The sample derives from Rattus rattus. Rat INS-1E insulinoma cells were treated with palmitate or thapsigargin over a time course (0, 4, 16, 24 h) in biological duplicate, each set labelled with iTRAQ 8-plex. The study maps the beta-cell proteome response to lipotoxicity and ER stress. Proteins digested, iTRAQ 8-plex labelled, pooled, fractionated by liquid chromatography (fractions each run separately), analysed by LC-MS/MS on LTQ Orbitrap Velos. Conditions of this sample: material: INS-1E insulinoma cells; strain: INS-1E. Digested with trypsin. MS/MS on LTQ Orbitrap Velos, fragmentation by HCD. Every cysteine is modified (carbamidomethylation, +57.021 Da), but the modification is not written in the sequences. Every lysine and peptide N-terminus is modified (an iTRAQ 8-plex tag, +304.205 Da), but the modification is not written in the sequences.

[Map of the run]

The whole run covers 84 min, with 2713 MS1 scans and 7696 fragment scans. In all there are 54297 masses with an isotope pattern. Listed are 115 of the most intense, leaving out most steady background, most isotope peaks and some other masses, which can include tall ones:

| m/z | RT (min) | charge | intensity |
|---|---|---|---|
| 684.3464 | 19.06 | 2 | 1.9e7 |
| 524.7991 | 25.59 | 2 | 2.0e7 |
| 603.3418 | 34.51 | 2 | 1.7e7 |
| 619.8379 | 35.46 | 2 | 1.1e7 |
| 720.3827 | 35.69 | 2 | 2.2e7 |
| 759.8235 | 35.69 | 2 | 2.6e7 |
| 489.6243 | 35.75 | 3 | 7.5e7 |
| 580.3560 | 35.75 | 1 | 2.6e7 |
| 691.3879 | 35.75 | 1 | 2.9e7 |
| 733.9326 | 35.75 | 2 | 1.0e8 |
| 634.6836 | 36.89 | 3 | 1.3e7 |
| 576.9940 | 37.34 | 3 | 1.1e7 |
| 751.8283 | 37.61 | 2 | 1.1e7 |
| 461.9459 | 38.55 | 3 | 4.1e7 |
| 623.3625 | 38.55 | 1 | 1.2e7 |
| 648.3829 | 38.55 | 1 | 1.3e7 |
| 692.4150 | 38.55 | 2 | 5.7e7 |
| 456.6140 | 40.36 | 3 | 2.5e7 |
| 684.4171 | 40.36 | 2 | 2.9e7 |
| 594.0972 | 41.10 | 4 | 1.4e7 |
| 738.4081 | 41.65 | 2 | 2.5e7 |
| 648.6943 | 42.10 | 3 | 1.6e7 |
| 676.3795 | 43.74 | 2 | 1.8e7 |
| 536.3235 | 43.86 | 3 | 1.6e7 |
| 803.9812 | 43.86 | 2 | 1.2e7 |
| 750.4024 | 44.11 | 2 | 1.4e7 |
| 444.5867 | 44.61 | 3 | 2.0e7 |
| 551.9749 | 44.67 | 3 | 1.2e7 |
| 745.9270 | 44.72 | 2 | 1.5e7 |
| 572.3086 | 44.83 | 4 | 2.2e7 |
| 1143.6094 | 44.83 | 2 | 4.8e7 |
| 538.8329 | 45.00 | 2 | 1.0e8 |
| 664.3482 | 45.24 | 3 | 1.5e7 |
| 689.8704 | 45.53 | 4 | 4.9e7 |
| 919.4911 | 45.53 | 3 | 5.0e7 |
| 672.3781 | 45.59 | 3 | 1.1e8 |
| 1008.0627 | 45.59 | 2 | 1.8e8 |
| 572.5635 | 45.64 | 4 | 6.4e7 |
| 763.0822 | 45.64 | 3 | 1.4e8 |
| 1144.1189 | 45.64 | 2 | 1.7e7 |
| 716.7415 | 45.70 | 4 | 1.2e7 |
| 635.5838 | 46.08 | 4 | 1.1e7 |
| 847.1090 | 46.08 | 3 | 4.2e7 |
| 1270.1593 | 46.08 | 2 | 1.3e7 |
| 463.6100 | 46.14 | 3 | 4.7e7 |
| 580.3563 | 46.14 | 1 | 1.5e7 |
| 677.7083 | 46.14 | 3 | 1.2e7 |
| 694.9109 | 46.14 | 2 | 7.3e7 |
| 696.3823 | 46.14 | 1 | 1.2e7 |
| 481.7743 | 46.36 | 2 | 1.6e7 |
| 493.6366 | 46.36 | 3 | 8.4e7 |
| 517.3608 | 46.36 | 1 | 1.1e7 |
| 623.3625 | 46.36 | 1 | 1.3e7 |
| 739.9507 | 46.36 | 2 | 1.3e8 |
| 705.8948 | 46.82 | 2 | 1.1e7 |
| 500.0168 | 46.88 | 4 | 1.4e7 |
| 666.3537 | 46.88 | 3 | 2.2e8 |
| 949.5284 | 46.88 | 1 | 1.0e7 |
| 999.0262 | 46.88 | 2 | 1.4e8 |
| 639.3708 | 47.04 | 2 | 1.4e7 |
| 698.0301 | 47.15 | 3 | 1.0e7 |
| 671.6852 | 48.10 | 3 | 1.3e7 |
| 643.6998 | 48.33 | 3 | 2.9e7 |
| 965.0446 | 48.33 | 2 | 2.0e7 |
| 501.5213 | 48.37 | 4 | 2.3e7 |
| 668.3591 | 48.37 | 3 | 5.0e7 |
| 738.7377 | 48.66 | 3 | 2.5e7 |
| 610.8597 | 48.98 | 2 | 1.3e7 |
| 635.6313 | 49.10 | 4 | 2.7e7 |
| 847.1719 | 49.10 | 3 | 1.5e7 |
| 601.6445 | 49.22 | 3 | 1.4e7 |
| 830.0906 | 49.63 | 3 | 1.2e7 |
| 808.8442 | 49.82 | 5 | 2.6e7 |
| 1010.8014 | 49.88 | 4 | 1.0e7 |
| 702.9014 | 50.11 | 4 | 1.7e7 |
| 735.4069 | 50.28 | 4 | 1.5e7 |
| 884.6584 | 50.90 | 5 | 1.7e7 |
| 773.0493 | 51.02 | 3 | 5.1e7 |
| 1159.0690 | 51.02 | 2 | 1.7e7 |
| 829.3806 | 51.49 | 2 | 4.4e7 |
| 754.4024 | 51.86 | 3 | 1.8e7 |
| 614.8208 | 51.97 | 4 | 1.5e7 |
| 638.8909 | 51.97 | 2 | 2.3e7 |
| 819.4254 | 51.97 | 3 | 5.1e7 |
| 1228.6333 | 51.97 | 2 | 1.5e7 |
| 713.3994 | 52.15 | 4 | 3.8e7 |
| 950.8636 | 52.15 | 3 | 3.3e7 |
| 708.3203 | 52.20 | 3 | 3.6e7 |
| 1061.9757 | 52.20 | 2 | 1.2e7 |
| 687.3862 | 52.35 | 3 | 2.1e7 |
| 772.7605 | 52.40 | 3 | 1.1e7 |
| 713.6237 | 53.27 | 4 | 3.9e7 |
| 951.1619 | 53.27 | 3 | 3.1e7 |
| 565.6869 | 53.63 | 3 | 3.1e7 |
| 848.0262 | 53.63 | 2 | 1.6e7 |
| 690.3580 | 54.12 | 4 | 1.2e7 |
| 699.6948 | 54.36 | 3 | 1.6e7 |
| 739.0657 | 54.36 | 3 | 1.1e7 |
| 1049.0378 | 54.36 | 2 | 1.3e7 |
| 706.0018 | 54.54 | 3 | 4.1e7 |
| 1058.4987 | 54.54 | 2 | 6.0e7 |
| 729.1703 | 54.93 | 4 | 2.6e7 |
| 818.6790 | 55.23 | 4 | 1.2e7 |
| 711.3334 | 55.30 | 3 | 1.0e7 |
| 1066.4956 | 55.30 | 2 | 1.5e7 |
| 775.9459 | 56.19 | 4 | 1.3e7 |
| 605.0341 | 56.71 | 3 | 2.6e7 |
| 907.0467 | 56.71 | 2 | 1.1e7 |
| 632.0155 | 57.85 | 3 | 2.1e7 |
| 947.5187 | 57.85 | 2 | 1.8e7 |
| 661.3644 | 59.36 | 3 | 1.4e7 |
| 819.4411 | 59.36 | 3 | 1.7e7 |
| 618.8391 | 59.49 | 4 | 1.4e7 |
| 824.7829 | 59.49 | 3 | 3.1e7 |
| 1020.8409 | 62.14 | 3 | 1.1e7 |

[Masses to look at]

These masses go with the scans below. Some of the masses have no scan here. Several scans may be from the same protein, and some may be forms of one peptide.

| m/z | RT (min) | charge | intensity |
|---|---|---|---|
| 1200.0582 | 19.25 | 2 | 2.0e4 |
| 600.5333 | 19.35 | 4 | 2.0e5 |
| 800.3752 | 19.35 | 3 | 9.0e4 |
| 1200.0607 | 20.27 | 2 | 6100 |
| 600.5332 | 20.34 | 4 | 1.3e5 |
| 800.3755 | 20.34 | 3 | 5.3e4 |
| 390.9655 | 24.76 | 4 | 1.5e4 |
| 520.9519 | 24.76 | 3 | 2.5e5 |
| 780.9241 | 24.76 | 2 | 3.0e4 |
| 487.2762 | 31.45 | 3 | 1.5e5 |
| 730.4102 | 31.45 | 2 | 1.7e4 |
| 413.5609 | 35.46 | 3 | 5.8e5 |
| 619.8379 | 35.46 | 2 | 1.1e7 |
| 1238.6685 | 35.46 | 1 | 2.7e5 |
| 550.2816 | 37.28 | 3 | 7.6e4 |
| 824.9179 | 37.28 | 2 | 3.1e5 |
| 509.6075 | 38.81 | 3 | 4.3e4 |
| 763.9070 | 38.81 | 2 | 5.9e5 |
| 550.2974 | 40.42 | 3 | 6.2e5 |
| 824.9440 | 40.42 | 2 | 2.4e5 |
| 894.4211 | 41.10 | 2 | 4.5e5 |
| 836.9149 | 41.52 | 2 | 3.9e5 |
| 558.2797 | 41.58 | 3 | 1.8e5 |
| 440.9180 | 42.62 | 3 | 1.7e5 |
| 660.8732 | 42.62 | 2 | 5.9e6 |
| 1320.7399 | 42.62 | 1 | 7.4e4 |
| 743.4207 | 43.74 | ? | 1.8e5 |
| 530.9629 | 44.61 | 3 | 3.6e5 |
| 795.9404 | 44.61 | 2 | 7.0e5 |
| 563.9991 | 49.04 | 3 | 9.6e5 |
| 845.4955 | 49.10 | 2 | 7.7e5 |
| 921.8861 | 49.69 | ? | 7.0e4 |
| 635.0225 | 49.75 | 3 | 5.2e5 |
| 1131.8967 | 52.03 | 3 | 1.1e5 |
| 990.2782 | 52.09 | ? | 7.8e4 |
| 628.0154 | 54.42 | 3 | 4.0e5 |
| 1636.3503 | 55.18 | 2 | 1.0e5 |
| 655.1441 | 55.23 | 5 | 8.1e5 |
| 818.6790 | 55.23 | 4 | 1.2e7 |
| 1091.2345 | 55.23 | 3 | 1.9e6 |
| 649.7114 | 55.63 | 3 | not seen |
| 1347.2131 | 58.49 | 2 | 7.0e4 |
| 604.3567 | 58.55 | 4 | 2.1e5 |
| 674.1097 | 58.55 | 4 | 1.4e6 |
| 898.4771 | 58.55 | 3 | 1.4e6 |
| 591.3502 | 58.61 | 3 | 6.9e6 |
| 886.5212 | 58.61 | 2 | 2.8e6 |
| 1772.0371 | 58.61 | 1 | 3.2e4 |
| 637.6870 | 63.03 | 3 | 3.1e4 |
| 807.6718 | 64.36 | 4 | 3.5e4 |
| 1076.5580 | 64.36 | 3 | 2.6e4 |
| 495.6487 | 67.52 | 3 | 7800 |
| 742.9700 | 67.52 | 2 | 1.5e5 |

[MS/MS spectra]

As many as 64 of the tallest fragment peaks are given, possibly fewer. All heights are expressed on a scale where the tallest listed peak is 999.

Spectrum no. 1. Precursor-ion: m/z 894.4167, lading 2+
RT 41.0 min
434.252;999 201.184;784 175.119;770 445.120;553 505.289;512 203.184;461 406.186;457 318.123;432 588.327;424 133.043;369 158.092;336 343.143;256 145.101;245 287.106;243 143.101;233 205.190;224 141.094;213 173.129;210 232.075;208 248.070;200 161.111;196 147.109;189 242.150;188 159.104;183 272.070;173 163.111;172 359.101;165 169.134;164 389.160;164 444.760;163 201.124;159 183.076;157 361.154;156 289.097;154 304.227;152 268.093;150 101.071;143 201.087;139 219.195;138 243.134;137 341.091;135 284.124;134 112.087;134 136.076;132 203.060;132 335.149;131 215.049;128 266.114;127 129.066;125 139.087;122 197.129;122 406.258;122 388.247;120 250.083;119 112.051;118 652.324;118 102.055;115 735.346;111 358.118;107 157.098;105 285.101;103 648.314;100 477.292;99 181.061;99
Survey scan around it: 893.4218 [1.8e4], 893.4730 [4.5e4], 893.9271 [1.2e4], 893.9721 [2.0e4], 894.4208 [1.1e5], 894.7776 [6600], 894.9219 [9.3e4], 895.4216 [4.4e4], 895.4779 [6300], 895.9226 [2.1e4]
Suggested sequence: EAM(+15.99)IQCSLEACR (fairly high)
Protein: Solute carrier family 4 member 1 adaptor protein (Slc4a1ap, A0A8I6A1K0, Rattus norvegicus)
Identified fragments: {"175.119": "y1", "335.149": "y2", "406.186": "y3", "648.314": "y5", "735.346": "y6", "434.252": "b1", "505.289": "b2", "652.324": "b3", "158.092": "y1-NH3", "318.123": "y2-NH3", "389.160": "y3-NH3", "588.327": "b3-CH4SO", "406.258": "a1", "477.292": "a2", "343.143": "int(CSL-H2O)", "361.154": "int(CSL)", "101.071": "Imm-Q", "102.055": "Imm-E", "112.087": "Imm-R-NH3", "133.043": "Imm-C(cam)"}

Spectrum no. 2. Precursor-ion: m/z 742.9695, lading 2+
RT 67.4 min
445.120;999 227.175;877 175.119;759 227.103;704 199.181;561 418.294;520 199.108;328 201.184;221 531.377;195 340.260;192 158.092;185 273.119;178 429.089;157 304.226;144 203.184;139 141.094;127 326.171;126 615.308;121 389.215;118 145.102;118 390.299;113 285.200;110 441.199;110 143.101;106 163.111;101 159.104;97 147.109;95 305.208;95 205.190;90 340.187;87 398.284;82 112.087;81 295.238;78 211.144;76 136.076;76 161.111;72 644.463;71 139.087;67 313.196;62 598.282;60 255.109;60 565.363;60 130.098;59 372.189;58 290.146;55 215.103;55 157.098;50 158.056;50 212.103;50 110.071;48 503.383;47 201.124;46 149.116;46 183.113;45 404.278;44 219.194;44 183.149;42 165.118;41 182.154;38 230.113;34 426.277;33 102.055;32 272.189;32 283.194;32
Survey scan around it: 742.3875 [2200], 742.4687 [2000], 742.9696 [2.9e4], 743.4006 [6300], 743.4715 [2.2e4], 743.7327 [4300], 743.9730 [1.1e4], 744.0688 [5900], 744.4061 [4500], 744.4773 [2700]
Suggested sequence: LLLLLPEVDR (high)
Protein: ASXL transcriptional regulator 3 (Asxl3, F1M090, Rattus norvegicus)
Identified fragments: {"175.119": "y1", "290.146": "y2", "389.215": "y3", "615.308": "y5", "418.294": "b1", "531.377": "b2", "644.463": "b3", "158.092": "y1-NH3", "273.119": "y2-NH3", "372.189": "y3-NH3", "598.282": "y5-NH3", "390.299": "a1", "503.383": "a2", "326.171": "int(PEV)", "340.187": "int(LPE)", "340.260": "int(LLL)", "441.199": "int(PEVD)", "102.055": "Imm-E", "112.087": "Imm-R-NH3", "305.208": "intact tag"}

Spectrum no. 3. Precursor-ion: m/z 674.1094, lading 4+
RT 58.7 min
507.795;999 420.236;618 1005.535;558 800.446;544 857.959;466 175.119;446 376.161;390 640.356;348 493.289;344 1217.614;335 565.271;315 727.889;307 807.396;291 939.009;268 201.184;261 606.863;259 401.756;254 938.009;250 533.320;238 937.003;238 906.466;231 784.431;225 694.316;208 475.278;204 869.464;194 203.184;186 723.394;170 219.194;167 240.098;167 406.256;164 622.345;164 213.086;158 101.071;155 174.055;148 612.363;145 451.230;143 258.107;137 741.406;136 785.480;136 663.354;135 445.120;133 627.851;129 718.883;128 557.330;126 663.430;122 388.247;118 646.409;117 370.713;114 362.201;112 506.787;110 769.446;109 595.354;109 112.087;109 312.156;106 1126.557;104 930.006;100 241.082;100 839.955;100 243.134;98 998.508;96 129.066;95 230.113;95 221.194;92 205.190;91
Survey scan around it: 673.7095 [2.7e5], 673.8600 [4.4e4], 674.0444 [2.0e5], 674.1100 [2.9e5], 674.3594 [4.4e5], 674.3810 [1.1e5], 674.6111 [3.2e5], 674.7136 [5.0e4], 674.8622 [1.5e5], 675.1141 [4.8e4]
Suggested sequence: TSFTQEQIEALEKEFER (high)
Protein: Paired box protein Pax-6 (Pax6, P63016, Rattus norvegicus)
Identified fragments: {"175.119": "y1", "451.230": "y3", "506.787": "y5++", "627.851": "y7++", "727.889": "y9++", "784.431": "y10++", "406.256": "b1", "493.289": "b2", "640.356": "b3", "741.406": "b4", "869.464": "b5", "998.508": "b6", "1126.557": "b7", "718.883": "y9-H2O++", "839.955": "y11-NH3++", "475.278": "b2-H2O", "622.345": "b3-H2O", "723.394": "b4-H2O", "612.363": "a3", "101.071": "Imm-Q", "112.087": "Imm-R-NH3"}

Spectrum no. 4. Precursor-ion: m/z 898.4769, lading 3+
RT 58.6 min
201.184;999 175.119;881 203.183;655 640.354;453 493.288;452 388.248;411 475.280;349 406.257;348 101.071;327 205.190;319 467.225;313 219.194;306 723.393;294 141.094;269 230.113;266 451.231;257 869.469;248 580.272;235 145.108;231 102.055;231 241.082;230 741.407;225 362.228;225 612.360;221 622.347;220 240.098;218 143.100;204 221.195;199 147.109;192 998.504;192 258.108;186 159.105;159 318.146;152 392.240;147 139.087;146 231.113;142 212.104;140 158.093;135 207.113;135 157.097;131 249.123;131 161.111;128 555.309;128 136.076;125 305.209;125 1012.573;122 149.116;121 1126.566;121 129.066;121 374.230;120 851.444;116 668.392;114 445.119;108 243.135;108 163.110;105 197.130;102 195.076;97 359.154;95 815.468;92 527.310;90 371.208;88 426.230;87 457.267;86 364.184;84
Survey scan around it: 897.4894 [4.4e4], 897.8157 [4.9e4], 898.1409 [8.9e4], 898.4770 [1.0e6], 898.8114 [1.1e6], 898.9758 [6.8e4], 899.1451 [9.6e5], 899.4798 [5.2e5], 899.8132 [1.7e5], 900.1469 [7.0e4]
The same neutral mass as scan 3, in a different charge state and at about the same time. The peaks in common include that scan's b2, b3, b4, b5, b6, b7, y1 and y3.
Suggested sequence: TSFTQEQIEALEKEFER (high)
Protein: Paired box protein Pax-6 (Pax6, P63016, Rattus norvegicus)
Identified fragments: {"175.119": "y1", "451.231": "y3", "580.272": "y4", "1012.573": "y5", "406.257": "b1", "493.288": "b2", "640.354": "b3", "741.407": "b4", "869.469": "b5", "998.504": "b6", "1126.566": "b7", "158.093": "y1-NH3", "475.280": "b2-H2O", "622.347": "b3-H2O", "723.393": "b4-H2O", "851.444": "b5-H2O", "612.360": "a3", "359.154": "int(TQE)", "101.071": "Imm-Q", "102.055": "Imm-E", "305.209": "intact tag"}

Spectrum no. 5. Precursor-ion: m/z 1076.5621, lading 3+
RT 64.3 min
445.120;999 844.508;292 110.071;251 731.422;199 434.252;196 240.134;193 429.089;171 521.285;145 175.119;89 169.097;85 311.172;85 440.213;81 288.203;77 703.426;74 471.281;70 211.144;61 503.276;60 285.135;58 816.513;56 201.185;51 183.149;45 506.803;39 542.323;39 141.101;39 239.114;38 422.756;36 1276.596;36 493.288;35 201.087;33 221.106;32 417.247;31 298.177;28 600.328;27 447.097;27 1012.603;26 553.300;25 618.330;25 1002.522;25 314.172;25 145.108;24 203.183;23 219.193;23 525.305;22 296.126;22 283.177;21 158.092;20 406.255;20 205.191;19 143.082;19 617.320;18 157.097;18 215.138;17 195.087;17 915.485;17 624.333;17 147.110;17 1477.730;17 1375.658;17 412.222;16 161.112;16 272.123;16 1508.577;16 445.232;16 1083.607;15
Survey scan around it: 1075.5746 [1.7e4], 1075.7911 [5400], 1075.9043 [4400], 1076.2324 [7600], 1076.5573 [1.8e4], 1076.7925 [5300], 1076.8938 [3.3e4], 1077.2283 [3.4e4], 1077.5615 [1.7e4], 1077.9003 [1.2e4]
Suggested sequence: ESPLLPAAAELAFHTVNCSALNAEELR (high)
Protein: DnaJ heat shock protein family (Hsp40) member C13 (Dnajc13, A0A8I6AFJ7, Rattus norvegicus)
Identified fragments: {"175.119": "y1", "288.203": "y2", "417.247": "y3", "617.320": "y5", "915.485": "y8", "1002.522": "y9", "1276.596": "y11", "1375.658": "y12", "434.252": "b1", "521.285": "b2", "618.330": "b3", "731.422": "b4", "844.508": "b5", "1012.603": "b7", "158.092": "y1-NH3", "503.276": "b2-H2O", "600.328": "b3-H2O", "406.255": "a1", "493.288": "a2", "703.426": "a4", "816.513": "a5", "240.134": "int(PAA)", "272.123": "int(AAE)", "298.177": "int(SPL)", "311.172": "int(PAAA)", "314.172": "int(AEL)", "440.213": "int(PAAAE)", "553.300": "int(PAAAEL)", "110.071": "Imm-H"}

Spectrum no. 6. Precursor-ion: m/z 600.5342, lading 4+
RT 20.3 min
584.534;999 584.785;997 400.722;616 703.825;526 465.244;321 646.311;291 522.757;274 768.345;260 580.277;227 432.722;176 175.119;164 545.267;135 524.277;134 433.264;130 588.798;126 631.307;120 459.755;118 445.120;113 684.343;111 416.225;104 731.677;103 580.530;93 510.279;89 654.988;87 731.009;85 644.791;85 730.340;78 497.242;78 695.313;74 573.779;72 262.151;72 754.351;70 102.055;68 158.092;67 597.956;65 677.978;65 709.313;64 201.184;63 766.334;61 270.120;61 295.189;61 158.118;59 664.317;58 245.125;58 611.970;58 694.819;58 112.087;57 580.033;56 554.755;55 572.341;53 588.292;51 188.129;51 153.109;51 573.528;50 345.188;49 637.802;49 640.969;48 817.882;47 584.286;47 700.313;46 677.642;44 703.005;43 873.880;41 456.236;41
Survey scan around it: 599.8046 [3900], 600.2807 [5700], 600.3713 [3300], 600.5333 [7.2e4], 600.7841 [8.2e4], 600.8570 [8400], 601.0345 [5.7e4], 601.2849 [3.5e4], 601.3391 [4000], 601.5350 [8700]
Suggested sequence: QRNTNEEDDEVREAM(+15.99)SR (high)
Protein: Double-strand break repair protein MRE11 (Mre11, Q9JIM0, Rattus norvegicus)
Identified fragments: {"175.119": "y1", "262.151": "y2", "432.722": "y7++", "497.242": "y8++", "554.755": "y9++", "295.189": "b2++", "459.755": "b5++", "524.277": "b6++", "588.798": "b7++", "646.311": "b8++", "703.825": "b9++", "768.345": "b10++", "817.882": "b11++", "664.317": "b14+++", "158.092": "y1-NH3", "245.125": "y2-NH3", "345.188": "y3-CH4SO", "416.225": "y4-CH4SO", "545.267": "y5-CH4SO", "400.722": "y7-CH4SO++", "465.244": "y8-CH4SO++", "522.757": "y9-CH4SO++", "572.341": "b2-NH3", "637.802": "b8-NH3++", "694.819": "b9-H2O++", "695.313": "b9-NH3++", "584.534": "prec-CH4SO++++", "102.055": "Imm-E", "112.087": "Imm-R-NH3", "584.785": "prec-CH4SO++++ iso1"}

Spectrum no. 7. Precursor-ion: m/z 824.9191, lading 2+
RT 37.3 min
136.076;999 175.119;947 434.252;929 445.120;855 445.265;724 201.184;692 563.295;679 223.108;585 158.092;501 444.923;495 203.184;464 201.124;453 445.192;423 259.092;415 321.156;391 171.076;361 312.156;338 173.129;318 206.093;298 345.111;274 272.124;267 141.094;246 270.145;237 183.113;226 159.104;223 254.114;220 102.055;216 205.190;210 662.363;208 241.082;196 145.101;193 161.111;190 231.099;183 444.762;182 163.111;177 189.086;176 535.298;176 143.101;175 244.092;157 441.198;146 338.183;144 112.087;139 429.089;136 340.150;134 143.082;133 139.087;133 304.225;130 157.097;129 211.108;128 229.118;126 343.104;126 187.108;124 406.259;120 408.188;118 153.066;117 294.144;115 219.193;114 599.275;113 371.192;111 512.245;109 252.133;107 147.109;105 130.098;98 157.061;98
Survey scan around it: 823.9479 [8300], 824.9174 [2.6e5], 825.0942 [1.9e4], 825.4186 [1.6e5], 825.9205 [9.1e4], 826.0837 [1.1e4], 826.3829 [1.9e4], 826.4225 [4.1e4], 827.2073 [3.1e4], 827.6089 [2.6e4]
Suggested sequence: EEVTSTVSSSYR (high)
Protein: Microtubule-associated protein 6 (Map6, Q63560, Rattus norvegicus)
Identified fragments: {"175.119": "y1", "338.183": "y2", "512.245": "y4", "599.275": "y5", "434.252": "b1", "563.295": "b2", "662.363": "b3", "158.092": "y1-NH3", "321.156": "y2-NH3", "408.188": "y3-NH3", "406.259": "a1", "535.298": "a2", "102.055": "Imm-E", "112.087": "Imm-R-NH3", "136.076": "Imm-Y"}

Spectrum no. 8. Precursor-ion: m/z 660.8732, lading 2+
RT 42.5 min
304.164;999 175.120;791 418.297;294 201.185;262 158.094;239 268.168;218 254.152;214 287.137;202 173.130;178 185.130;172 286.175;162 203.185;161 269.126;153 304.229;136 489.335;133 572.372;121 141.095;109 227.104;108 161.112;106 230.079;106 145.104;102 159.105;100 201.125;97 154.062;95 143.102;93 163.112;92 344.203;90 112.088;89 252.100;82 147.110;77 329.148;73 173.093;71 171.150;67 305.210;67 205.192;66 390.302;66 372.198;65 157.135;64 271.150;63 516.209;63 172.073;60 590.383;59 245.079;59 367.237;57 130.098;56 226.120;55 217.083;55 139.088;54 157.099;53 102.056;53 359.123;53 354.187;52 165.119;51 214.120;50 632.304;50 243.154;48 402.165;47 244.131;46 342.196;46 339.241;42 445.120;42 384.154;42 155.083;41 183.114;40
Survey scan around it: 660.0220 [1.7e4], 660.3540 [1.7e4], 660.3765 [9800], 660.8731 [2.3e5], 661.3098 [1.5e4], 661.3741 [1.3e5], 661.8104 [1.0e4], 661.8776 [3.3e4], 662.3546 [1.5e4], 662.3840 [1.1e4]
Suggested sequence: LATVVNDER (high)
Protein: Pre-mRNA-splicing factor SYF1 (Xab2, Q99PK0, Rattus norvegicus)
Identified fragments: {"175.120": "y1", "304.164": "y2", "632.304": "y5", "418.297": "b1", "489.335": "b2", "590.383": "b3", "158.094": "y1-NH3", "287.137": "y2-NH3", "402.165": "y3-NH3", "516.209": "y4-NH3", "572.372": "b3-H2O", "390.302": "a1", "155.083": "int(AT-H2O)", "173.093": "int(AT)", "173.130": "int(TV-CO)", "183.114": "int(TV-H2O)", "201.125": "int(TV)", "214.120": "int(VN)", "217.083": "int(DE-CO)", "230.079": "int(ND)", "245.079": "int(DE)", "329.148": "int(VND)", "359.123": "int(NDE)", "102.056": "Imm-E", "112.088": "Imm-R-NH3", "305.210": "intact tag"}

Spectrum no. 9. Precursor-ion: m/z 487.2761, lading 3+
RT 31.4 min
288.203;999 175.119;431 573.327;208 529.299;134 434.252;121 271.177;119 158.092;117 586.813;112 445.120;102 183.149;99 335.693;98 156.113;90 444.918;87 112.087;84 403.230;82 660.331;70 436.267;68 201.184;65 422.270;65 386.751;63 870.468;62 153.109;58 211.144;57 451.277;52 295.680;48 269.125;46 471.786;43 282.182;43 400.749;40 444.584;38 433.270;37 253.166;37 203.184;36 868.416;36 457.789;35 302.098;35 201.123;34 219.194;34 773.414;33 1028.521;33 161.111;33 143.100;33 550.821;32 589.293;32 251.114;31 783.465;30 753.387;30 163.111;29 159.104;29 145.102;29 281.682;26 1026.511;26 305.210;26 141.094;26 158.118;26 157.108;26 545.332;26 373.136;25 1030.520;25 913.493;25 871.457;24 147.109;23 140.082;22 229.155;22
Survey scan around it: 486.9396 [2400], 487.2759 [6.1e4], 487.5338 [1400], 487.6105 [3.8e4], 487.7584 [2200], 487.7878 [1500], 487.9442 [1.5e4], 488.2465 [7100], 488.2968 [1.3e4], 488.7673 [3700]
Suggested sequence: ERPLAADDLR (high)
Protein: Neurobeachin-like 2 (Nbeal2, A0A8I6A0G8, Rattus norvegicus)
Identified fragments: {"175.119": "y1", "288.203": "y2", "403.230": "y3", "589.293": "y5", "660.331": "y6", "773.414": "y7", "870.468": "y8", "434.252": "b1", "295.680": "b2++", "400.749": "b4++", "436.267": "b5++", "471.786": "b6++", "529.299": "b7++", "586.813": "b8++", "157.108": "y1-H2O", "158.092": "y1-NH3", "271.177": "y2-NH3", "573.327": "b2-NH3", "335.693": "b3-NH3++", "783.465": "b4-NH3", "183.149": "int(PL-CO)", "211.144": "int(PL)", "282.182": "int(PLA)", "302.098": "int(ADD)", "373.136": "int(AADD)", "112.087": "Imm-R-NH3", "305.210": "intact tag"}

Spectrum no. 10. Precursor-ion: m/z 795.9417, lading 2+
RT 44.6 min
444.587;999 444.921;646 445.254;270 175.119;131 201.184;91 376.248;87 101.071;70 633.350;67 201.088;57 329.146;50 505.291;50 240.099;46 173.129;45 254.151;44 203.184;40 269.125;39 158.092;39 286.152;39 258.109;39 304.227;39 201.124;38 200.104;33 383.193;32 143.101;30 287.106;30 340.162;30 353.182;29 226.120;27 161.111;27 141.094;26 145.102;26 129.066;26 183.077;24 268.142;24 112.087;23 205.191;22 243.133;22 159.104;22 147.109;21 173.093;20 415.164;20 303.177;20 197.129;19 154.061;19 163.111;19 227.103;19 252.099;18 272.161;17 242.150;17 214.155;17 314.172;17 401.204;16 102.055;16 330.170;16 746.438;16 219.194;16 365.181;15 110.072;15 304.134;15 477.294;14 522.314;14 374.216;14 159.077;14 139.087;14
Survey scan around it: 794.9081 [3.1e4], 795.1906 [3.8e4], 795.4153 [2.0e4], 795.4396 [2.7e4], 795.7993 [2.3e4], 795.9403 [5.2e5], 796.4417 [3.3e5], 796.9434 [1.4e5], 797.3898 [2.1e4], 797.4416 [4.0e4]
Suggested sequence: AEQLASLEAAQR (high)
Protein: Tight junction protein 3 (Tjp3, D3Z8G7, Rattus norvegicus)
Identified fragments: {"175.119": "y1", "303.177": "y2", "374.216": "y3", "445.254": "y4", "376.248": "b1", "505.291": "b2", "633.350": "b3", "746.438": "b4", "158.092": "y1-NH3", "286.152": "y2-NH3", "477.294": "a2", "101.071": "Imm-Q", "102.055": "Imm-E", "112.087": "Imm-R-NH3"}

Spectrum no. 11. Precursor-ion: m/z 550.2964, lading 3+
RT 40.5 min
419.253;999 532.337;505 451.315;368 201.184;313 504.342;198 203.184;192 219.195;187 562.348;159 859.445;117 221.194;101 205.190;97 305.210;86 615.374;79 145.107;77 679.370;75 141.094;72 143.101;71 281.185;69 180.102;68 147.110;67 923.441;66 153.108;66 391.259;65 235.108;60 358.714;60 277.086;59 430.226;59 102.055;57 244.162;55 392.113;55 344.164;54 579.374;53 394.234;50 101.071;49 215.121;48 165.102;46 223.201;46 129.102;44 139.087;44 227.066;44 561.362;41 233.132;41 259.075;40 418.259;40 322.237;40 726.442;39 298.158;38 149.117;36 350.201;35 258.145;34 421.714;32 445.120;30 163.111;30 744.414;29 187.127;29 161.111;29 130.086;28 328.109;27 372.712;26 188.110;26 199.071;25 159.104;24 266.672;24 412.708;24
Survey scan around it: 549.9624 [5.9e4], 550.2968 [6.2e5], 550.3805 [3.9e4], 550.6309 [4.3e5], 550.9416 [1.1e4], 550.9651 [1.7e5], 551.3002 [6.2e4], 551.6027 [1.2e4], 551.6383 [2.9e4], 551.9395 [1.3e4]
Suggested sequence: NLM(+15.99)EDFQK (high)
Protein: Vacuolar protein sorting-associated protein 45 (Vps45, O08700, Rattus norvegicus)
Identified fragments: {"451.315": "y1", "579.374": "y2", "726.442": "y3", "419.253": "b1", "532.337": "b2", "679.370": "b3", "923.441": "b5", "561.362": "y2-H2O", "562.348": "y2-NH3", "615.374": "b3-CH4SO", "744.414": "b4-CH4SO", "859.445": "b5-CH4SO", "391.259": "a1", "504.342": "a2", "259.075": "int(M(+15.99)E-H2O)", "277.086": "int(M(+15.99)E)", "392.113": "int(M(+15.99)ED)", "101.071": "Imm-Q", "102.055": "Imm-E", "305.210": "intact tag"}

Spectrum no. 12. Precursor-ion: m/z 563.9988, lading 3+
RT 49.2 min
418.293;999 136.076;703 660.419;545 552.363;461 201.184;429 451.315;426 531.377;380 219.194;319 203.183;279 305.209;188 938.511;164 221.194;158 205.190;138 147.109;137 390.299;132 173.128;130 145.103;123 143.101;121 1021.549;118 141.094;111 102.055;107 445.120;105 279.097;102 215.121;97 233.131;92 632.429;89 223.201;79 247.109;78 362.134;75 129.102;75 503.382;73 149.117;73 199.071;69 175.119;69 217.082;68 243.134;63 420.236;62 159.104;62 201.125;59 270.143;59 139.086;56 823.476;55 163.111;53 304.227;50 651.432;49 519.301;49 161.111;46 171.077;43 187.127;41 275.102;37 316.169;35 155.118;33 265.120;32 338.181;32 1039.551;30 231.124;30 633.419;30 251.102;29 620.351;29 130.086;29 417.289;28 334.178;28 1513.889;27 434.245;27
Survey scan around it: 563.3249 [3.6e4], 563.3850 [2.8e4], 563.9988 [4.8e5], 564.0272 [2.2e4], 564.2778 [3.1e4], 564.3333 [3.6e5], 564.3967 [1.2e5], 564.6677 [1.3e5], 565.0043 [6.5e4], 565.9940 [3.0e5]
Suggested sequence: LLEYDTVTK (high)
Protein: Adipocyte plasma membrane-associated protein (Apmap, Q7TP48, Rattus norvegicus)
Identified fragments: {"451.315": "y1", "552.363": "y2", "651.432": "y3", "418.293": "b1", "531.377": "b2", "660.419": "b3", "823.476": "b4", "938.511": "b5", "1039.551": "b6", "633.419": "y3-H2O", "1021.549": "b6-H2O", "390.299": "a1", "503.382": "a2", "632.429": "a3", "173.128": "int(TV-CO)", "199.071": "int(DT-H2O)", "201.125": "int(TV)", "217.082": "int(DT)", "243.134": "int(LE)", "251.102": "int(YD-CO)", "279.097": "int(YD)", "102.055": "Imm-E", "136.076": "Imm-Y", "305.209": "intact tag"}

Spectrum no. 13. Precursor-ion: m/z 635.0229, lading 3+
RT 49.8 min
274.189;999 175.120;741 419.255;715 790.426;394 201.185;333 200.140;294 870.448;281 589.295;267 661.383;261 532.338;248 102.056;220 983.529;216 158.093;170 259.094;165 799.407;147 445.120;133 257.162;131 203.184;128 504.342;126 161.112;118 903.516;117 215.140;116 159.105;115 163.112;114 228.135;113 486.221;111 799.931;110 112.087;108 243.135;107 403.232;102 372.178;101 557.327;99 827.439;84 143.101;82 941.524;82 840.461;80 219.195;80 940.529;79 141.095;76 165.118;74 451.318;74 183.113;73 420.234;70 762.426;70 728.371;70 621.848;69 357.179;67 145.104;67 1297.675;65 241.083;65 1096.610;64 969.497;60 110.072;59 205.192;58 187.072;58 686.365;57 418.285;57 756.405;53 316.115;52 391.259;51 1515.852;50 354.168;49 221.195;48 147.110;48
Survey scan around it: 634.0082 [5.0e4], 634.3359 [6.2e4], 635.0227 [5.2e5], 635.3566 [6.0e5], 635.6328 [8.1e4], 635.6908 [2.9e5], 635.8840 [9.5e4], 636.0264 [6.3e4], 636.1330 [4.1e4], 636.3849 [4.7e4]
Suggested sequence: NIEEILAARGEEVR (high)
Protein: DNL-type zinc finger (Dnlz, D3ZWJ1, Rattus norvegicus)
Identified fragments: {"175.120": "y1", "274.189": "y2", "403.232": "y3", "589.295": "y5", "557.327": "y10++", "621.848": "y11++", "686.365": "y12++", "419.255": "b1", "532.338": "b2", "661.383": "b3", "790.426": "b4", "903.516": "b5", "158.093": "y1-NH3", "257.162": "y2-NH3", "728.371": "y6-NH3", "799.407": "y7-NH3", "870.448": "y8-NH3", "983.529": "y9-NH3", "1096.610": "y10-NH3", "391.259": "a1", "504.342": "a2", "762.426": "a4", "187.072": "int(GE)", "215.140": "int(IE-CO)", "241.083": "int(EE-H2O)", "243.135": "int(IE)", "259.094": "int(EE)", "316.115": "int(GEE)", "354.168": "int(IEE-H2O)", "372.178": "int(IEE)", "102.056": "Imm-E", "112.087": "Imm-R-NH3"}

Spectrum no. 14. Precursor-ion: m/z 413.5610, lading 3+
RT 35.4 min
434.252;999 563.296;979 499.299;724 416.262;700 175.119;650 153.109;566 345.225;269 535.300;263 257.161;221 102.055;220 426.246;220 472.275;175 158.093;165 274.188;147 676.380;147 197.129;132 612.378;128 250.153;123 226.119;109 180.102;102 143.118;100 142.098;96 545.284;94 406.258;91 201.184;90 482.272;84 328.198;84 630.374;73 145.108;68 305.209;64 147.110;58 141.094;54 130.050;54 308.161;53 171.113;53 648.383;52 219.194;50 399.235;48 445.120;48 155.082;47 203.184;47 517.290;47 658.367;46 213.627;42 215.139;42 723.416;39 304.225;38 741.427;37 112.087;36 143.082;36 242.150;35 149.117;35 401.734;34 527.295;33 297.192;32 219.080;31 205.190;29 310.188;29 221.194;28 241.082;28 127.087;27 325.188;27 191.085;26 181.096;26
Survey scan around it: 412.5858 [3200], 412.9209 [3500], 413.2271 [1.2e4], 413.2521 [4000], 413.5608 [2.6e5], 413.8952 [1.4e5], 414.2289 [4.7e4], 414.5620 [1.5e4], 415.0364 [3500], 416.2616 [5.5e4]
Suggested sequence: EELM(+15.99)AAVR (high)
Protein: 26S proteasome non-ATPase regulatory subunit 6 (Psmd6, Q6PCT9, Rattus norvegicus)
Identified fragments: {"175.119": "y1", "274.188": "y2", "345.225": "y3", "416.262": "y4", "434.252": "b1", "563.296": "b2", "676.380": "b3", "158.093": "y1-NH3", "257.161": "y2-NH3", "328.198": "y3-NH3", "399.235": "y4-NH3", "499.299": "y5-CH4SO", "612.378": "y6-CH4SO", "741.427": "y7-CH4SO", "545.284": "b2-H2O", "658.367": "b3-H2O", "406.258": "a1", "535.300": "a2", "648.383": "a3", "143.082": "int(AA)", "143.118": "int(AV-CO)", "171.113": "int(AV)", "191.085": "int(M(+15.99)A-CO)", "219.080": "int(M(+15.99)A)", "242.150": "int(AAV)", "102.055": "Imm-E", "112.087": "Imm-R-NH3", "305.209": "intact tag"}

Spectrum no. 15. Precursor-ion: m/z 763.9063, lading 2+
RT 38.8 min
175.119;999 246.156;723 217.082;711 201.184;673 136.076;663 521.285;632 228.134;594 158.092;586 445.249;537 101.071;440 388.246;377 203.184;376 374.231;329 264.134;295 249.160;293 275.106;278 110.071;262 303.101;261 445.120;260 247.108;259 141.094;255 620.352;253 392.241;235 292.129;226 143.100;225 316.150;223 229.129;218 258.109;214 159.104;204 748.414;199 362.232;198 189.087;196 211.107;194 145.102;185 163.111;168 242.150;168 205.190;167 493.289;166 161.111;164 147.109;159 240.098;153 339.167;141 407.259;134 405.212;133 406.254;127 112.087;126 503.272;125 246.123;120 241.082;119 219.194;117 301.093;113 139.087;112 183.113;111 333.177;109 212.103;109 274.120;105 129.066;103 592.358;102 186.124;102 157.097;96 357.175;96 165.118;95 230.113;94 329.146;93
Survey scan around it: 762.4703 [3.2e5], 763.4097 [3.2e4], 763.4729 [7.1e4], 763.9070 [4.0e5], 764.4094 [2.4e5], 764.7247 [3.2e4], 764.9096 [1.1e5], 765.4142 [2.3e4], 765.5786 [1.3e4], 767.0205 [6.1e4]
Suggested sequence: SEVQYIQEAR (high)
Protein: Tuftelin 1 (Tuft1, A0A0G2K7T4, Rattus norvegicus)
Identified fragments: {"175.119": "y1", "246.156": "y2", "392.241": "b1", "521.285": "b2", "620.352": "b3", "748.414": "b4", "158.092": "y1-NH3", "229.129": "y2-NH3", "493.289": "a2", "592.358": "a3", "329.146": "int(QEA)", "339.167": "int(EVQ-H2O)", "357.175": "int(EVQ)", "405.212": "int(QYI)", "101.071": "Imm-Q", "112.087": "Imm-R-NH3", "136.076": "Imm-Y"}

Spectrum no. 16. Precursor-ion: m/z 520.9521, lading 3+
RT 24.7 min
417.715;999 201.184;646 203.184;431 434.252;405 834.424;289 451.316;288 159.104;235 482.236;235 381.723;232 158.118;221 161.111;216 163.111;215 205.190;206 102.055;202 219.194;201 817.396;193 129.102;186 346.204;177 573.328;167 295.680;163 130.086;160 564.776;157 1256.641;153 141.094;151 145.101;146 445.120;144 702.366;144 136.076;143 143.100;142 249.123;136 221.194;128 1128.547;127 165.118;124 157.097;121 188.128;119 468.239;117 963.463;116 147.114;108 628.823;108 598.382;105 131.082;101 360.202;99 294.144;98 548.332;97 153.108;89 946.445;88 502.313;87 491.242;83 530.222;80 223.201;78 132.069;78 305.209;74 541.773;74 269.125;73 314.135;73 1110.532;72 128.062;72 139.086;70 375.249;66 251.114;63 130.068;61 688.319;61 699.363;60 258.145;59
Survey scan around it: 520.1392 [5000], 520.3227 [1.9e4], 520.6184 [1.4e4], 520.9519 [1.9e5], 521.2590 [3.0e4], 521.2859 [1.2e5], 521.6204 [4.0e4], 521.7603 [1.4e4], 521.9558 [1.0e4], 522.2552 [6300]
Suggested sequence: EREDEFK (high)
Protein: Mitochondrial fission regulator (Q7TP73, Rattus norvegicus)
Identified fragments: {"451.316": "y1", "598.382": "y2", "434.252": "b1", "295.680": "b2++", "360.202": "b3++", "834.424": "b4", "417.715": "b4++", "963.463": "b5", "482.236": "b5++", "1110.532": "b6", "573.328": "b2-NH3", "702.366": "b3-NH3", "817.396": "b4-NH3", "946.445": "b5-NH3", "530.222": "int(REDE)", "102.055": "Imm-E", "305.209": "intact tag"}

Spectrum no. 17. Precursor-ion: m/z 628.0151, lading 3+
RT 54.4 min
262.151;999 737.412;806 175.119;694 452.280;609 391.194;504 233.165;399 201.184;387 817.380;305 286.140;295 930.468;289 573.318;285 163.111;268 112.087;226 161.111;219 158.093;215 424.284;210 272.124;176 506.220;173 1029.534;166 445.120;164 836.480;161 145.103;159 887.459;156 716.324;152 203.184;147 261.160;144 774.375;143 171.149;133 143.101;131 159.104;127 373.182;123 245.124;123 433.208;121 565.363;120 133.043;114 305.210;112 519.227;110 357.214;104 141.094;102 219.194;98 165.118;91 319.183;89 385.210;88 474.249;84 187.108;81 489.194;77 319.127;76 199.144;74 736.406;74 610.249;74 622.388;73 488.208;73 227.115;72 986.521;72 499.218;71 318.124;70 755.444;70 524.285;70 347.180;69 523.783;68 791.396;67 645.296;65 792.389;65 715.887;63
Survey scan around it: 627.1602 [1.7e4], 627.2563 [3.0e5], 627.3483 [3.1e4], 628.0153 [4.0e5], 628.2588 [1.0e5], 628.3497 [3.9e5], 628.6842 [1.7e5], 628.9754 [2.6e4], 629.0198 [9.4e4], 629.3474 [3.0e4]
Suggested sequence: FLGDVVLTARDESR (high)
Protein: Carbonyl reductase [NADPH] 1 (Cbr1, P47727, Rattus norvegicus)
Identified fragments: {"175.119": "y1", "262.151": "y2", "391.194": "y3", "506.220": "y4", "474.249": "y8++", "523.783": "y9++", "573.318": "y10++", "715.887": "y13++", "452.280": "b1", "565.363": "b2", "622.388": "b3", "737.412": "b4", "836.480": "b5", "158.093": "y1-NH3", "245.124": "y2-NH3", "373.182": "y3-H2O", "488.208": "y4-H2O", "489.194": "y4-NH3", "645.296": "y5-NH3", "716.324": "y6-NH3", "817.380": "y7-NH3", "930.468": "y8-NH3", "1029.534": "y9-NH3", "424.284": "a1", "171.149": "int(VV-CO)", "199.144": "int(VV)", "272.124": "int(GDV)", "286.140": "int(LGD)", "385.210": "int(LGDV)", "112.087": "Imm-R-NH3", "305.210": "intact tag", "524.285": "y9++ iso1"}

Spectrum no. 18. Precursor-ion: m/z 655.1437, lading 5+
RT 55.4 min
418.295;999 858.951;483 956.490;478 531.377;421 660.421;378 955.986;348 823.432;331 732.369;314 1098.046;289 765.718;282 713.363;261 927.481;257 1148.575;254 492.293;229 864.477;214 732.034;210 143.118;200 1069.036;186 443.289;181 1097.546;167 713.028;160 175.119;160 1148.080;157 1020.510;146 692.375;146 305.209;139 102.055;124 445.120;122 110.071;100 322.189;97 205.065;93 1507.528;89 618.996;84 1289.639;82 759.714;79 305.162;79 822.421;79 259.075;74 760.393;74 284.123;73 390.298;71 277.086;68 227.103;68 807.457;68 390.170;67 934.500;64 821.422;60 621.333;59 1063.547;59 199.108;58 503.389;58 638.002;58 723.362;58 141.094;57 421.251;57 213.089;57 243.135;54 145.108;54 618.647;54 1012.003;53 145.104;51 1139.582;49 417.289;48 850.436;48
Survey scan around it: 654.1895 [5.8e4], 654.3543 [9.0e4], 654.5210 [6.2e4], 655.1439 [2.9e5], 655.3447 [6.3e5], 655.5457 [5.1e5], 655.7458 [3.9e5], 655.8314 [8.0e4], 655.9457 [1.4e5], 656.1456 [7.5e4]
Suggested sequence: ILEM(+15.99)GITGPEGHALSRPEELEAEAVFR (high)
Protein: Dihydropyrimidinase-related protein 1 (Crmp1, Q62950, Rattus norvegicus)
Identified fragments: {"175.119": "y1", "322.189": "y2", "421.251": "y3", "492.293": "y4", "621.333": "y5", "692.375": "y6", "821.422": "y7", "934.500": "y8", "1063.547": "y9", "1289.639": "y11", "823.432": "y14++", "858.951": "y15++", "927.481": "y16++", "618.647": "y16+++", "955.986": "y17++", "1020.510": "y18++", "1069.036": "y19++", "713.028": "y19+++", "1097.546": "y20++", "732.034": "y20+++", "1148.080": "y21++", "765.718": "y21+++", "822.421": "y23+++", "418.295": "b1", "531.377": "b2", "660.421": "b3", "807.457": "b4", "864.477": "b5", "305.162": "y2-NH3", "850.436": "y15-NH3++", "1012.003": "y18-NH3++", "390.298": "a1", "503.389": "a2", "199.108": "int(PE-CO)", "205.065": "int(M(+15.99)G)", "227.103": "int(PE)", "243.135": "int(LE)", "259.075": "int(EM(+15.99)-H2O)", "277.086": "int(EM(+15.99))", "284.123": "int(GPE)", "390.170": "int(LEM(+15.99))", "102.055": "Imm-E", "110.071": "Imm-H", "305.209": "intact tag", "713.363": "y19+++ iso1", "732.369": "y20+++ iso1", "956.490": "y17++ iso1", "1098.046": "y20++ iso1", "1148.575": "y21++ iso1"}

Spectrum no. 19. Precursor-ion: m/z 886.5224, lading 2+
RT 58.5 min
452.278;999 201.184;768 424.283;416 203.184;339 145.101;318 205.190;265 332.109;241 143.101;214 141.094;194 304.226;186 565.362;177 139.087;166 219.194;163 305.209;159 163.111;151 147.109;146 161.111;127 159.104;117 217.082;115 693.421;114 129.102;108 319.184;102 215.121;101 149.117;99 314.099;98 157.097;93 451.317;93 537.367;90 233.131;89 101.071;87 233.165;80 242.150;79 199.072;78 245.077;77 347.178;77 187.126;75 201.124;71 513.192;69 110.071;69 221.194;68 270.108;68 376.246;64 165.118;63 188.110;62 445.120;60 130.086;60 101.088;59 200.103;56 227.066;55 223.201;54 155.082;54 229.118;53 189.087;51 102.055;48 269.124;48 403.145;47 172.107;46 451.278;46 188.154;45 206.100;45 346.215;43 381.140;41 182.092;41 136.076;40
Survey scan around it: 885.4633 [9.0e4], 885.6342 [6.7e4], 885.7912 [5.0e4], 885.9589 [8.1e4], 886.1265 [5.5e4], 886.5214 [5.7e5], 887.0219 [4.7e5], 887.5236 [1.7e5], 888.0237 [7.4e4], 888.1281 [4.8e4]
Suggested sequence: FIQASEDLLK (fairly high)
Protein: Nucleoside diphosphate kinase A (Nme1, Q05982, Rattus norvegicus)
Identified fragments: {"451.317": "y1", "452.278": "b1", "565.362": "b2", "693.421": "b3", "424.283": "a1", "537.367": "a2", "314.099": "int(SED-H2O)", "332.109": "int(SED)", "403.145": "int(ASED)", "101.071": "Imm-Q", "102.055": "Imm-E", "305.209": "intact tag"}

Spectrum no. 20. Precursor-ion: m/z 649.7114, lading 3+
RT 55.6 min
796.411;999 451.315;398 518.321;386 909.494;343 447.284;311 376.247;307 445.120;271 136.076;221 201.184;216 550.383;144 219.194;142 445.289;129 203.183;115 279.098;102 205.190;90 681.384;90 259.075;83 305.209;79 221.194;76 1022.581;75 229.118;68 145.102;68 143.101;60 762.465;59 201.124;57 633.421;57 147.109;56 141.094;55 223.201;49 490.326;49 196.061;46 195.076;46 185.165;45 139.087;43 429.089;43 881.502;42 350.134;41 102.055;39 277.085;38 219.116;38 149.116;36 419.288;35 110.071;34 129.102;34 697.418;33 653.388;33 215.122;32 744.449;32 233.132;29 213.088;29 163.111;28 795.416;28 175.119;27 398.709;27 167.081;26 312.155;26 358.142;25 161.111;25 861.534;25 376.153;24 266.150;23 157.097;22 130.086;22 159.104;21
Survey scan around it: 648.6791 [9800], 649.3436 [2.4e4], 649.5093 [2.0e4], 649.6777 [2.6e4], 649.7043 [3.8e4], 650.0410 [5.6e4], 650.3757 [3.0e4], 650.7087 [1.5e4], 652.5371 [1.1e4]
Suggested sequence: AAAYDLLVEM(+15.99)VK (fairly high)
Protein: Ubiquitin carboxyl-terminal hydrolase 34 (Usp34, A0A8I5ZVK3, Rattus norvegicus)
Identified fragments: {"451.315": "y1", "550.383": "y2", "697.418": "y3", "376.247": "b1", "447.284": "b2", "518.321": "b3", "681.384": "b4", "796.411": "b5", "909.494": "b6", "1022.581": "b7", "633.421": "y3-CH4SO", "762.465": "y4-CH4SO", "861.534": "y5-CH4SO", "419.288": "a2", "490.326": "a3", "653.388": "a4", "881.502": "a6", "201.124": "int(DL-CO)", "229.118": "int(DL)", "259.075": "int(EM(+15.99)-H2O)", "277.085": "int(EM(+15.99))", "279.098": "int(YD)", "350.134": "int(AYD)", "358.142": "int(VEM(+15.99)-H2O)", "376.153": "int(VEM(+15.99))", "102.055": "Imm-E", "136.076": "Imm-Y", "305.209": "intact tag"}

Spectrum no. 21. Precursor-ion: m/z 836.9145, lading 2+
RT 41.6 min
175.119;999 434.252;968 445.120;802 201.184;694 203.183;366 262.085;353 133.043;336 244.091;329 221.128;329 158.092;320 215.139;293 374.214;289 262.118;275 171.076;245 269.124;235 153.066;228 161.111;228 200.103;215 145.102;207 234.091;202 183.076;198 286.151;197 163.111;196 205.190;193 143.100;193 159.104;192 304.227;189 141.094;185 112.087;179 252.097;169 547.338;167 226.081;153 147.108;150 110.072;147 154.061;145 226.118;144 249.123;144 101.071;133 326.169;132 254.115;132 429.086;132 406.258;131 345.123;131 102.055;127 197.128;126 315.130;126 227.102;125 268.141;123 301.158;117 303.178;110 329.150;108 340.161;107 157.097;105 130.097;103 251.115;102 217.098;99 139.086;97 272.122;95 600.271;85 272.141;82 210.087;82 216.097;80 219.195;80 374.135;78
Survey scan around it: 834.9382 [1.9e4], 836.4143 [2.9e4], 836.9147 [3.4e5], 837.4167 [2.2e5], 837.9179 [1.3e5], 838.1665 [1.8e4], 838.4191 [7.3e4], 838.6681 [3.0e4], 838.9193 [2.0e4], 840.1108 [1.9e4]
Suggested sequence: ELTCTFNEAQR (high)
Protein: G protein-coupled receptor kinase 3 (Grk3, P26819, Rattus norvegicus)
Identified fragments: {"175.119": "y1", "303.178": "y2", "374.214": "y3", "434.252": "b1", "547.338": "b2", "158.092": "y1-NH3", "286.151": "y2-NH3", "600.271": "y5-NH3", "406.258": "a1", "315.130": "int(NEA)", "329.150": "int(EAQ)", "101.071": "Imm-Q", "102.055": "Imm-E", "112.087": "Imm-R-NH3", "133.043": "Imm-C(cam)"}

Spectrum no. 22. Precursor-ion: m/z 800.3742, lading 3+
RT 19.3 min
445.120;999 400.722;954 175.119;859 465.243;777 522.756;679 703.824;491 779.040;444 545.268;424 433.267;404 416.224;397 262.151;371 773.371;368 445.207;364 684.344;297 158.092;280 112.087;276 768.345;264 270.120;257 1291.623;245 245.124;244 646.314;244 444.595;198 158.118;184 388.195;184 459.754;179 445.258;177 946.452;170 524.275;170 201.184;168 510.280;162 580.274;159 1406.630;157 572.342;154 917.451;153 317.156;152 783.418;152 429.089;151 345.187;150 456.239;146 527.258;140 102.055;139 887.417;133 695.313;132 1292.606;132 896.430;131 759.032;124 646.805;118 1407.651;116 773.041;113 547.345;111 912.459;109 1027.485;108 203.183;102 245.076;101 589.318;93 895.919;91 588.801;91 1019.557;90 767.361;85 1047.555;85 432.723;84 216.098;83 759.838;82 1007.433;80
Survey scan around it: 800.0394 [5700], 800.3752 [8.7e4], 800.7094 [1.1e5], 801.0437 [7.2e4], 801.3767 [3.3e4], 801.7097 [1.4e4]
Same neutral mass as scan 6, in a different charge state. The peaks in common include scan 6's b6++, b7++, b8++, b9++, b10++, y1, y2 and y7++.
Suggested sequence: QRNTNEEDDEVREAM(+15.99)SR (high)
Protein: Double-strand break repair protein MRE11 (Mre11, Q9JIM0, Rattus norvegicus)
Identified fragments: {"175.119": "y1", "262.151": "y2", "432.723": "y7++", "433.267": "b1", "459.754": "b5++", "1047.555": "b6", "524.275": "b6++", "588.801": "b7++", "1291.623": "b8", "646.314": "b8++", "1406.630": "b9", "703.824": "b9++", "768.345": "b10++", "895.919": "b12++", "158.092": "y1-NH3", "245.124": "y2-NH3", "345.187": "y3-CH4SO", "416.224": "y4-CH4SO", "545.268": "y5-CH4SO", "400.722": "y7-CH4SO++", "572.342": "b2-NH3", "580.274": "b7-NH3++", "695.313": "b9-NH3++", "759.838": "b10-NH3++", "887.417": "b12-NH3++", "1019.557": "a6", "779.040": "prec-CH4SO+++", "102.055": "Imm-E", "112.087": "Imm-R-NH3", "646.805": "b8++ iso1", "896.430": "b12++ iso1", "1292.606": "b8 iso1", "1407.651": "b9 iso1"}

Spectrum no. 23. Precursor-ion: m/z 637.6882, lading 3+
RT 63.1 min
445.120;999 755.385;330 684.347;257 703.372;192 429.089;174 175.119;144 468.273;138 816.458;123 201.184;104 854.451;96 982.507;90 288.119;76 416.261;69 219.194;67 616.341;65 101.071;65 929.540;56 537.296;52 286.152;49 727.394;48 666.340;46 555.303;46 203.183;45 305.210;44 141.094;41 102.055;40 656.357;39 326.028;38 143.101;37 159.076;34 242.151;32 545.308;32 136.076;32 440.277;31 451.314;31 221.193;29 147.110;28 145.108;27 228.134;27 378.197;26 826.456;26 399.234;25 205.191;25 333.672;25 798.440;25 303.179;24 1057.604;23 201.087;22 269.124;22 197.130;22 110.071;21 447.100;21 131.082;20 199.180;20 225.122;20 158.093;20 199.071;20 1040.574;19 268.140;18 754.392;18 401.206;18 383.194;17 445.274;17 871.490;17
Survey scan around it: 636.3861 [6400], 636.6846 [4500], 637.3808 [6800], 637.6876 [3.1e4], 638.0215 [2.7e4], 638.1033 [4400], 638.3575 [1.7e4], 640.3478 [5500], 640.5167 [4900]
Suggested sequence: YSEAVQLLSAELQR (high)
Protein: Intraflagellar transport protein 70A2 (Ift70a2, Q4QQS2, Rattus norvegicus)
Identified fragments: {"175.119": "y1", "303.179": "y2", "416.261": "y3", "545.308": "y4", "616.341": "y5", "703.372": "y6", "816.458": "y7", "929.540": "y8", "1057.604": "y9", "468.273": "b1", "555.303": "b2", "684.347": "b3", "755.385": "b4", "854.451": "b5", "982.507": "b6", "158.093": "y1-NH3", "286.152": "y2-NH3", "399.234": "y3-NH3", "798.440": "y7-H2O", "1040.574": "y9-NH3", "537.296": "b2-H2O", "666.340": "b3-H2O", "440.277": "a1", "656.357": "a3", "727.394": "a4", "826.456": "a5", "131.082": "int(SA-CO)", "159.076": "int(SA)", "201.087": "int(EA)", "228.134": "int(VQ)", "242.151": "int(QL)", "288.119": "int(SEA)", "401.206": "int(LSAE)", "101.071": "Imm-Q", "102.055": "Imm-E", "136.076": "Imm-Y", "305.210": "intact tag"}

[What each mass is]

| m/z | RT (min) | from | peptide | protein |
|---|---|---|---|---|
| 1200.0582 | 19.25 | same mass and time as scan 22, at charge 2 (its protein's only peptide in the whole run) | QRNTNEEDDEVREAM(+15.99)SR | Mre11 (rests on one peptide) |
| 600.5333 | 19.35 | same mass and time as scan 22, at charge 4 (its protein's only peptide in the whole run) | QRNTNEEDDEVREAM(+15.99)SR | Mre11 (rests on one peptide) |
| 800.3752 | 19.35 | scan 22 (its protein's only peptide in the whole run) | QRNTNEEDDEVREAM(+15.99)SR | Mre11 (rests on one peptide) |
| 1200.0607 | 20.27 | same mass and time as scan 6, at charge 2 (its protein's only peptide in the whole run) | QRNTNEEDDEVREAM(+15.99)SR | Mre11 (rests on one peptide) |
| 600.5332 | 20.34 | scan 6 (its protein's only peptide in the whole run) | QRNTNEEDDEVREAM(+15.99)SR | Mre11 (rests on one peptide) |
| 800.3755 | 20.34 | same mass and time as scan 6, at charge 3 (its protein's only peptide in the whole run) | QRNTNEEDDEVREAM(+15.99)SR | Mre11 (rests on one peptide) |
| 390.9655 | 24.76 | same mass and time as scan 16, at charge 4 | EREDEFK | Mitochondrial fission regulator (Q7TP73) |
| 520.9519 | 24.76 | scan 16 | EREDEFK | Mitochondrial fission regulator (Q7TP73) |
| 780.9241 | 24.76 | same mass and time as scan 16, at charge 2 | EREDEFK | Mitochondrial fission regulator (Q7TP73) |
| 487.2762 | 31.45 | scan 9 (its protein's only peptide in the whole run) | ERPLAADDLR | Nbeal2 (rests on one peptide) |
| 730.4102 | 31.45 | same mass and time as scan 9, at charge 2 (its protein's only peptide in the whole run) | ERPLAADDLR | Nbeal2 (rests on one peptide) |
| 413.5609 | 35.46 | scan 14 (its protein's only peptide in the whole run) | EELM(+15.99)AAVR | Psmd6 (rests on one peptide) |
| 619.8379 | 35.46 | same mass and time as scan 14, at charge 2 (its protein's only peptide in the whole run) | EELM(+15.99)AAVR | Psmd6 (rests on one peptide) |
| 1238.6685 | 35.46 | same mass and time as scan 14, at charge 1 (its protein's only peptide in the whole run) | EELM(+15.99)AAVR | Psmd6 (rests on one peptide) |
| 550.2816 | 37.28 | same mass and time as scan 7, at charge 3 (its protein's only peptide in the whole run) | EEVTSTVSSSYR | Map6 (rests on one peptide) |
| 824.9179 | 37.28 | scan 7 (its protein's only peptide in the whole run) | EEVTSTVSSSYR | Map6 (rests on one peptide) |
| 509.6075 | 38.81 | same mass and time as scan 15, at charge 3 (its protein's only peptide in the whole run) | SEVQYIQEAR | Tuft1 (rests on one peptide) |
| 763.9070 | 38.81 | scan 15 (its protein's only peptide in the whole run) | SEVQYIQEAR | Tuft1 (rests on one peptide) |
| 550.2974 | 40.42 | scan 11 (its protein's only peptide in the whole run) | NLM(+15.99)EDFQK | Vps45 (rests on one peptide) |
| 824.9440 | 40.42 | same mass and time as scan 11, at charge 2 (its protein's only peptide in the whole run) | NLM(+15.99)EDFQK | Vps45 (rests on one peptide) |
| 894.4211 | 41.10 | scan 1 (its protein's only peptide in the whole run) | EAM(+15.99)IQCSLEACR | Slc4a1ap (rests on one peptide) |
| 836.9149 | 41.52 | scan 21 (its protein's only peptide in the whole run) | ELTCTFNEAQR | Grk3 (rests on one peptide) |
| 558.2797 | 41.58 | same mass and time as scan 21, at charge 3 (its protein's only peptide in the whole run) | ELTCTFNEAQR | Grk3 (rests on one peptide) |
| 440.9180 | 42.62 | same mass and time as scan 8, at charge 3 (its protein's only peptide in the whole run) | LATVVNDER | Xab2 (rests on one peptide) |
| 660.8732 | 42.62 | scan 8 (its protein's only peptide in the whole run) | LATVVNDER | Xab2 (rests on one peptide) |
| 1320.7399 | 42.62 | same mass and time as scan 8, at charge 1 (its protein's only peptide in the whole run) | LATVVNDER | Xab2 (rests on one peptide) |
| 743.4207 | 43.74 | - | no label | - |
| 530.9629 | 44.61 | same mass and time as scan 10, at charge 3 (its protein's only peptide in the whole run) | AEQLASLEAAQR | Tjp3 (rests on one peptide) |
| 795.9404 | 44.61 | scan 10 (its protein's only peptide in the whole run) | AEQLASLEAAQR | Tjp3 (rests on one peptide) |
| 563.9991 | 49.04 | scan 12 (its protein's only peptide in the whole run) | LLEYDTVTK | Apmap (rests on one peptide) |
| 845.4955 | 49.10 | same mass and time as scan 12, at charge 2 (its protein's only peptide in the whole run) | LLEYDTVTK | Apmap (rests on one peptide) |
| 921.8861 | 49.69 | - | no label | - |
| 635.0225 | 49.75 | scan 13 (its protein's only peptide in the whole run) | NIEEILAARGEEVR | Dnlz (rests on one peptide) |
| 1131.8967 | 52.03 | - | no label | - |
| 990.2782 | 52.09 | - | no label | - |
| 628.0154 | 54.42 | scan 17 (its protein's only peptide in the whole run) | FLGDVVLTARDESR | Cbr1 (rests on one peptide) |
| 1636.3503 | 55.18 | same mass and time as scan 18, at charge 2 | ILEM(+15.99)GITGPEGHALSRPEELEAEAVFR | Crmp1 |
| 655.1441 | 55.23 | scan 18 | ILEM(+15.99)GITGPEGHALSRPEELEAEAVFR | Crmp1 |
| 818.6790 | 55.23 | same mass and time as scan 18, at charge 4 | ILEM(+15.99)GITGPEGHALSRPEELEAEAVFR | Crmp1 |
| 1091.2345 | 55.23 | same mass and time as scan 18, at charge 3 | ILEM(+15.99)GITGPEGHALSRPEELEAEAVFR | Crmp1 |
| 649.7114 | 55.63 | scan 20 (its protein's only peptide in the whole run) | AAAYDLLVEM(+15.99)VK | Usp34 (rests on one peptide) |
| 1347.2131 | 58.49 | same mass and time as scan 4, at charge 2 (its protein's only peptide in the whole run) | TSFTQEQIEALEKEFER | Pax6 (rests on one peptide) |
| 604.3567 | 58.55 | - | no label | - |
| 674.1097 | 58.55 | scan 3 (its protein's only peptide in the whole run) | TSFTQEQIEALEKEFER | Pax6 (rests on one peptide) |
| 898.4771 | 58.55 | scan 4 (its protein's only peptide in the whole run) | TSFTQEQIEALEKEFER | Pax6 (rests on one peptide) |
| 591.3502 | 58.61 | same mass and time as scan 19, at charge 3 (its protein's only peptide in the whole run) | FIQASEDLLK | Nme1 (rests on one peptide) |
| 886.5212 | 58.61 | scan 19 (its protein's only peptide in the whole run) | FIQASEDLLK | Nme1 (rests on one peptide) |
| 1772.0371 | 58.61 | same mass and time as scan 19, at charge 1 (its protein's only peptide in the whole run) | FIQASEDLLK | Nme1 (rests on one peptide) |
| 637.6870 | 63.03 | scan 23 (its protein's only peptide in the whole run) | YSEAVQLLSAELQR | Ift70a2 (rests on one peptide) |
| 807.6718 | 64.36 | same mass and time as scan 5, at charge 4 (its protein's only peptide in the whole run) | ESPLLPAAAELAFHTVNCSALNAEELR | Dnajc13 (rests on one peptide) |
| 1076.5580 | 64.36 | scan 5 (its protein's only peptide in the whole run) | ESPLLPAAAELAFHTVNCSALNAEELR | Dnajc13 (rests on one peptide) |
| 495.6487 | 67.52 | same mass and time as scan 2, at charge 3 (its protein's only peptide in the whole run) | LLLLLPEVDR | Asxl3 (rests on one peptide) |
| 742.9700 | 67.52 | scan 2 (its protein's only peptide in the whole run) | LLLLLPEVDR | Asxl3 (rests on one peptide) |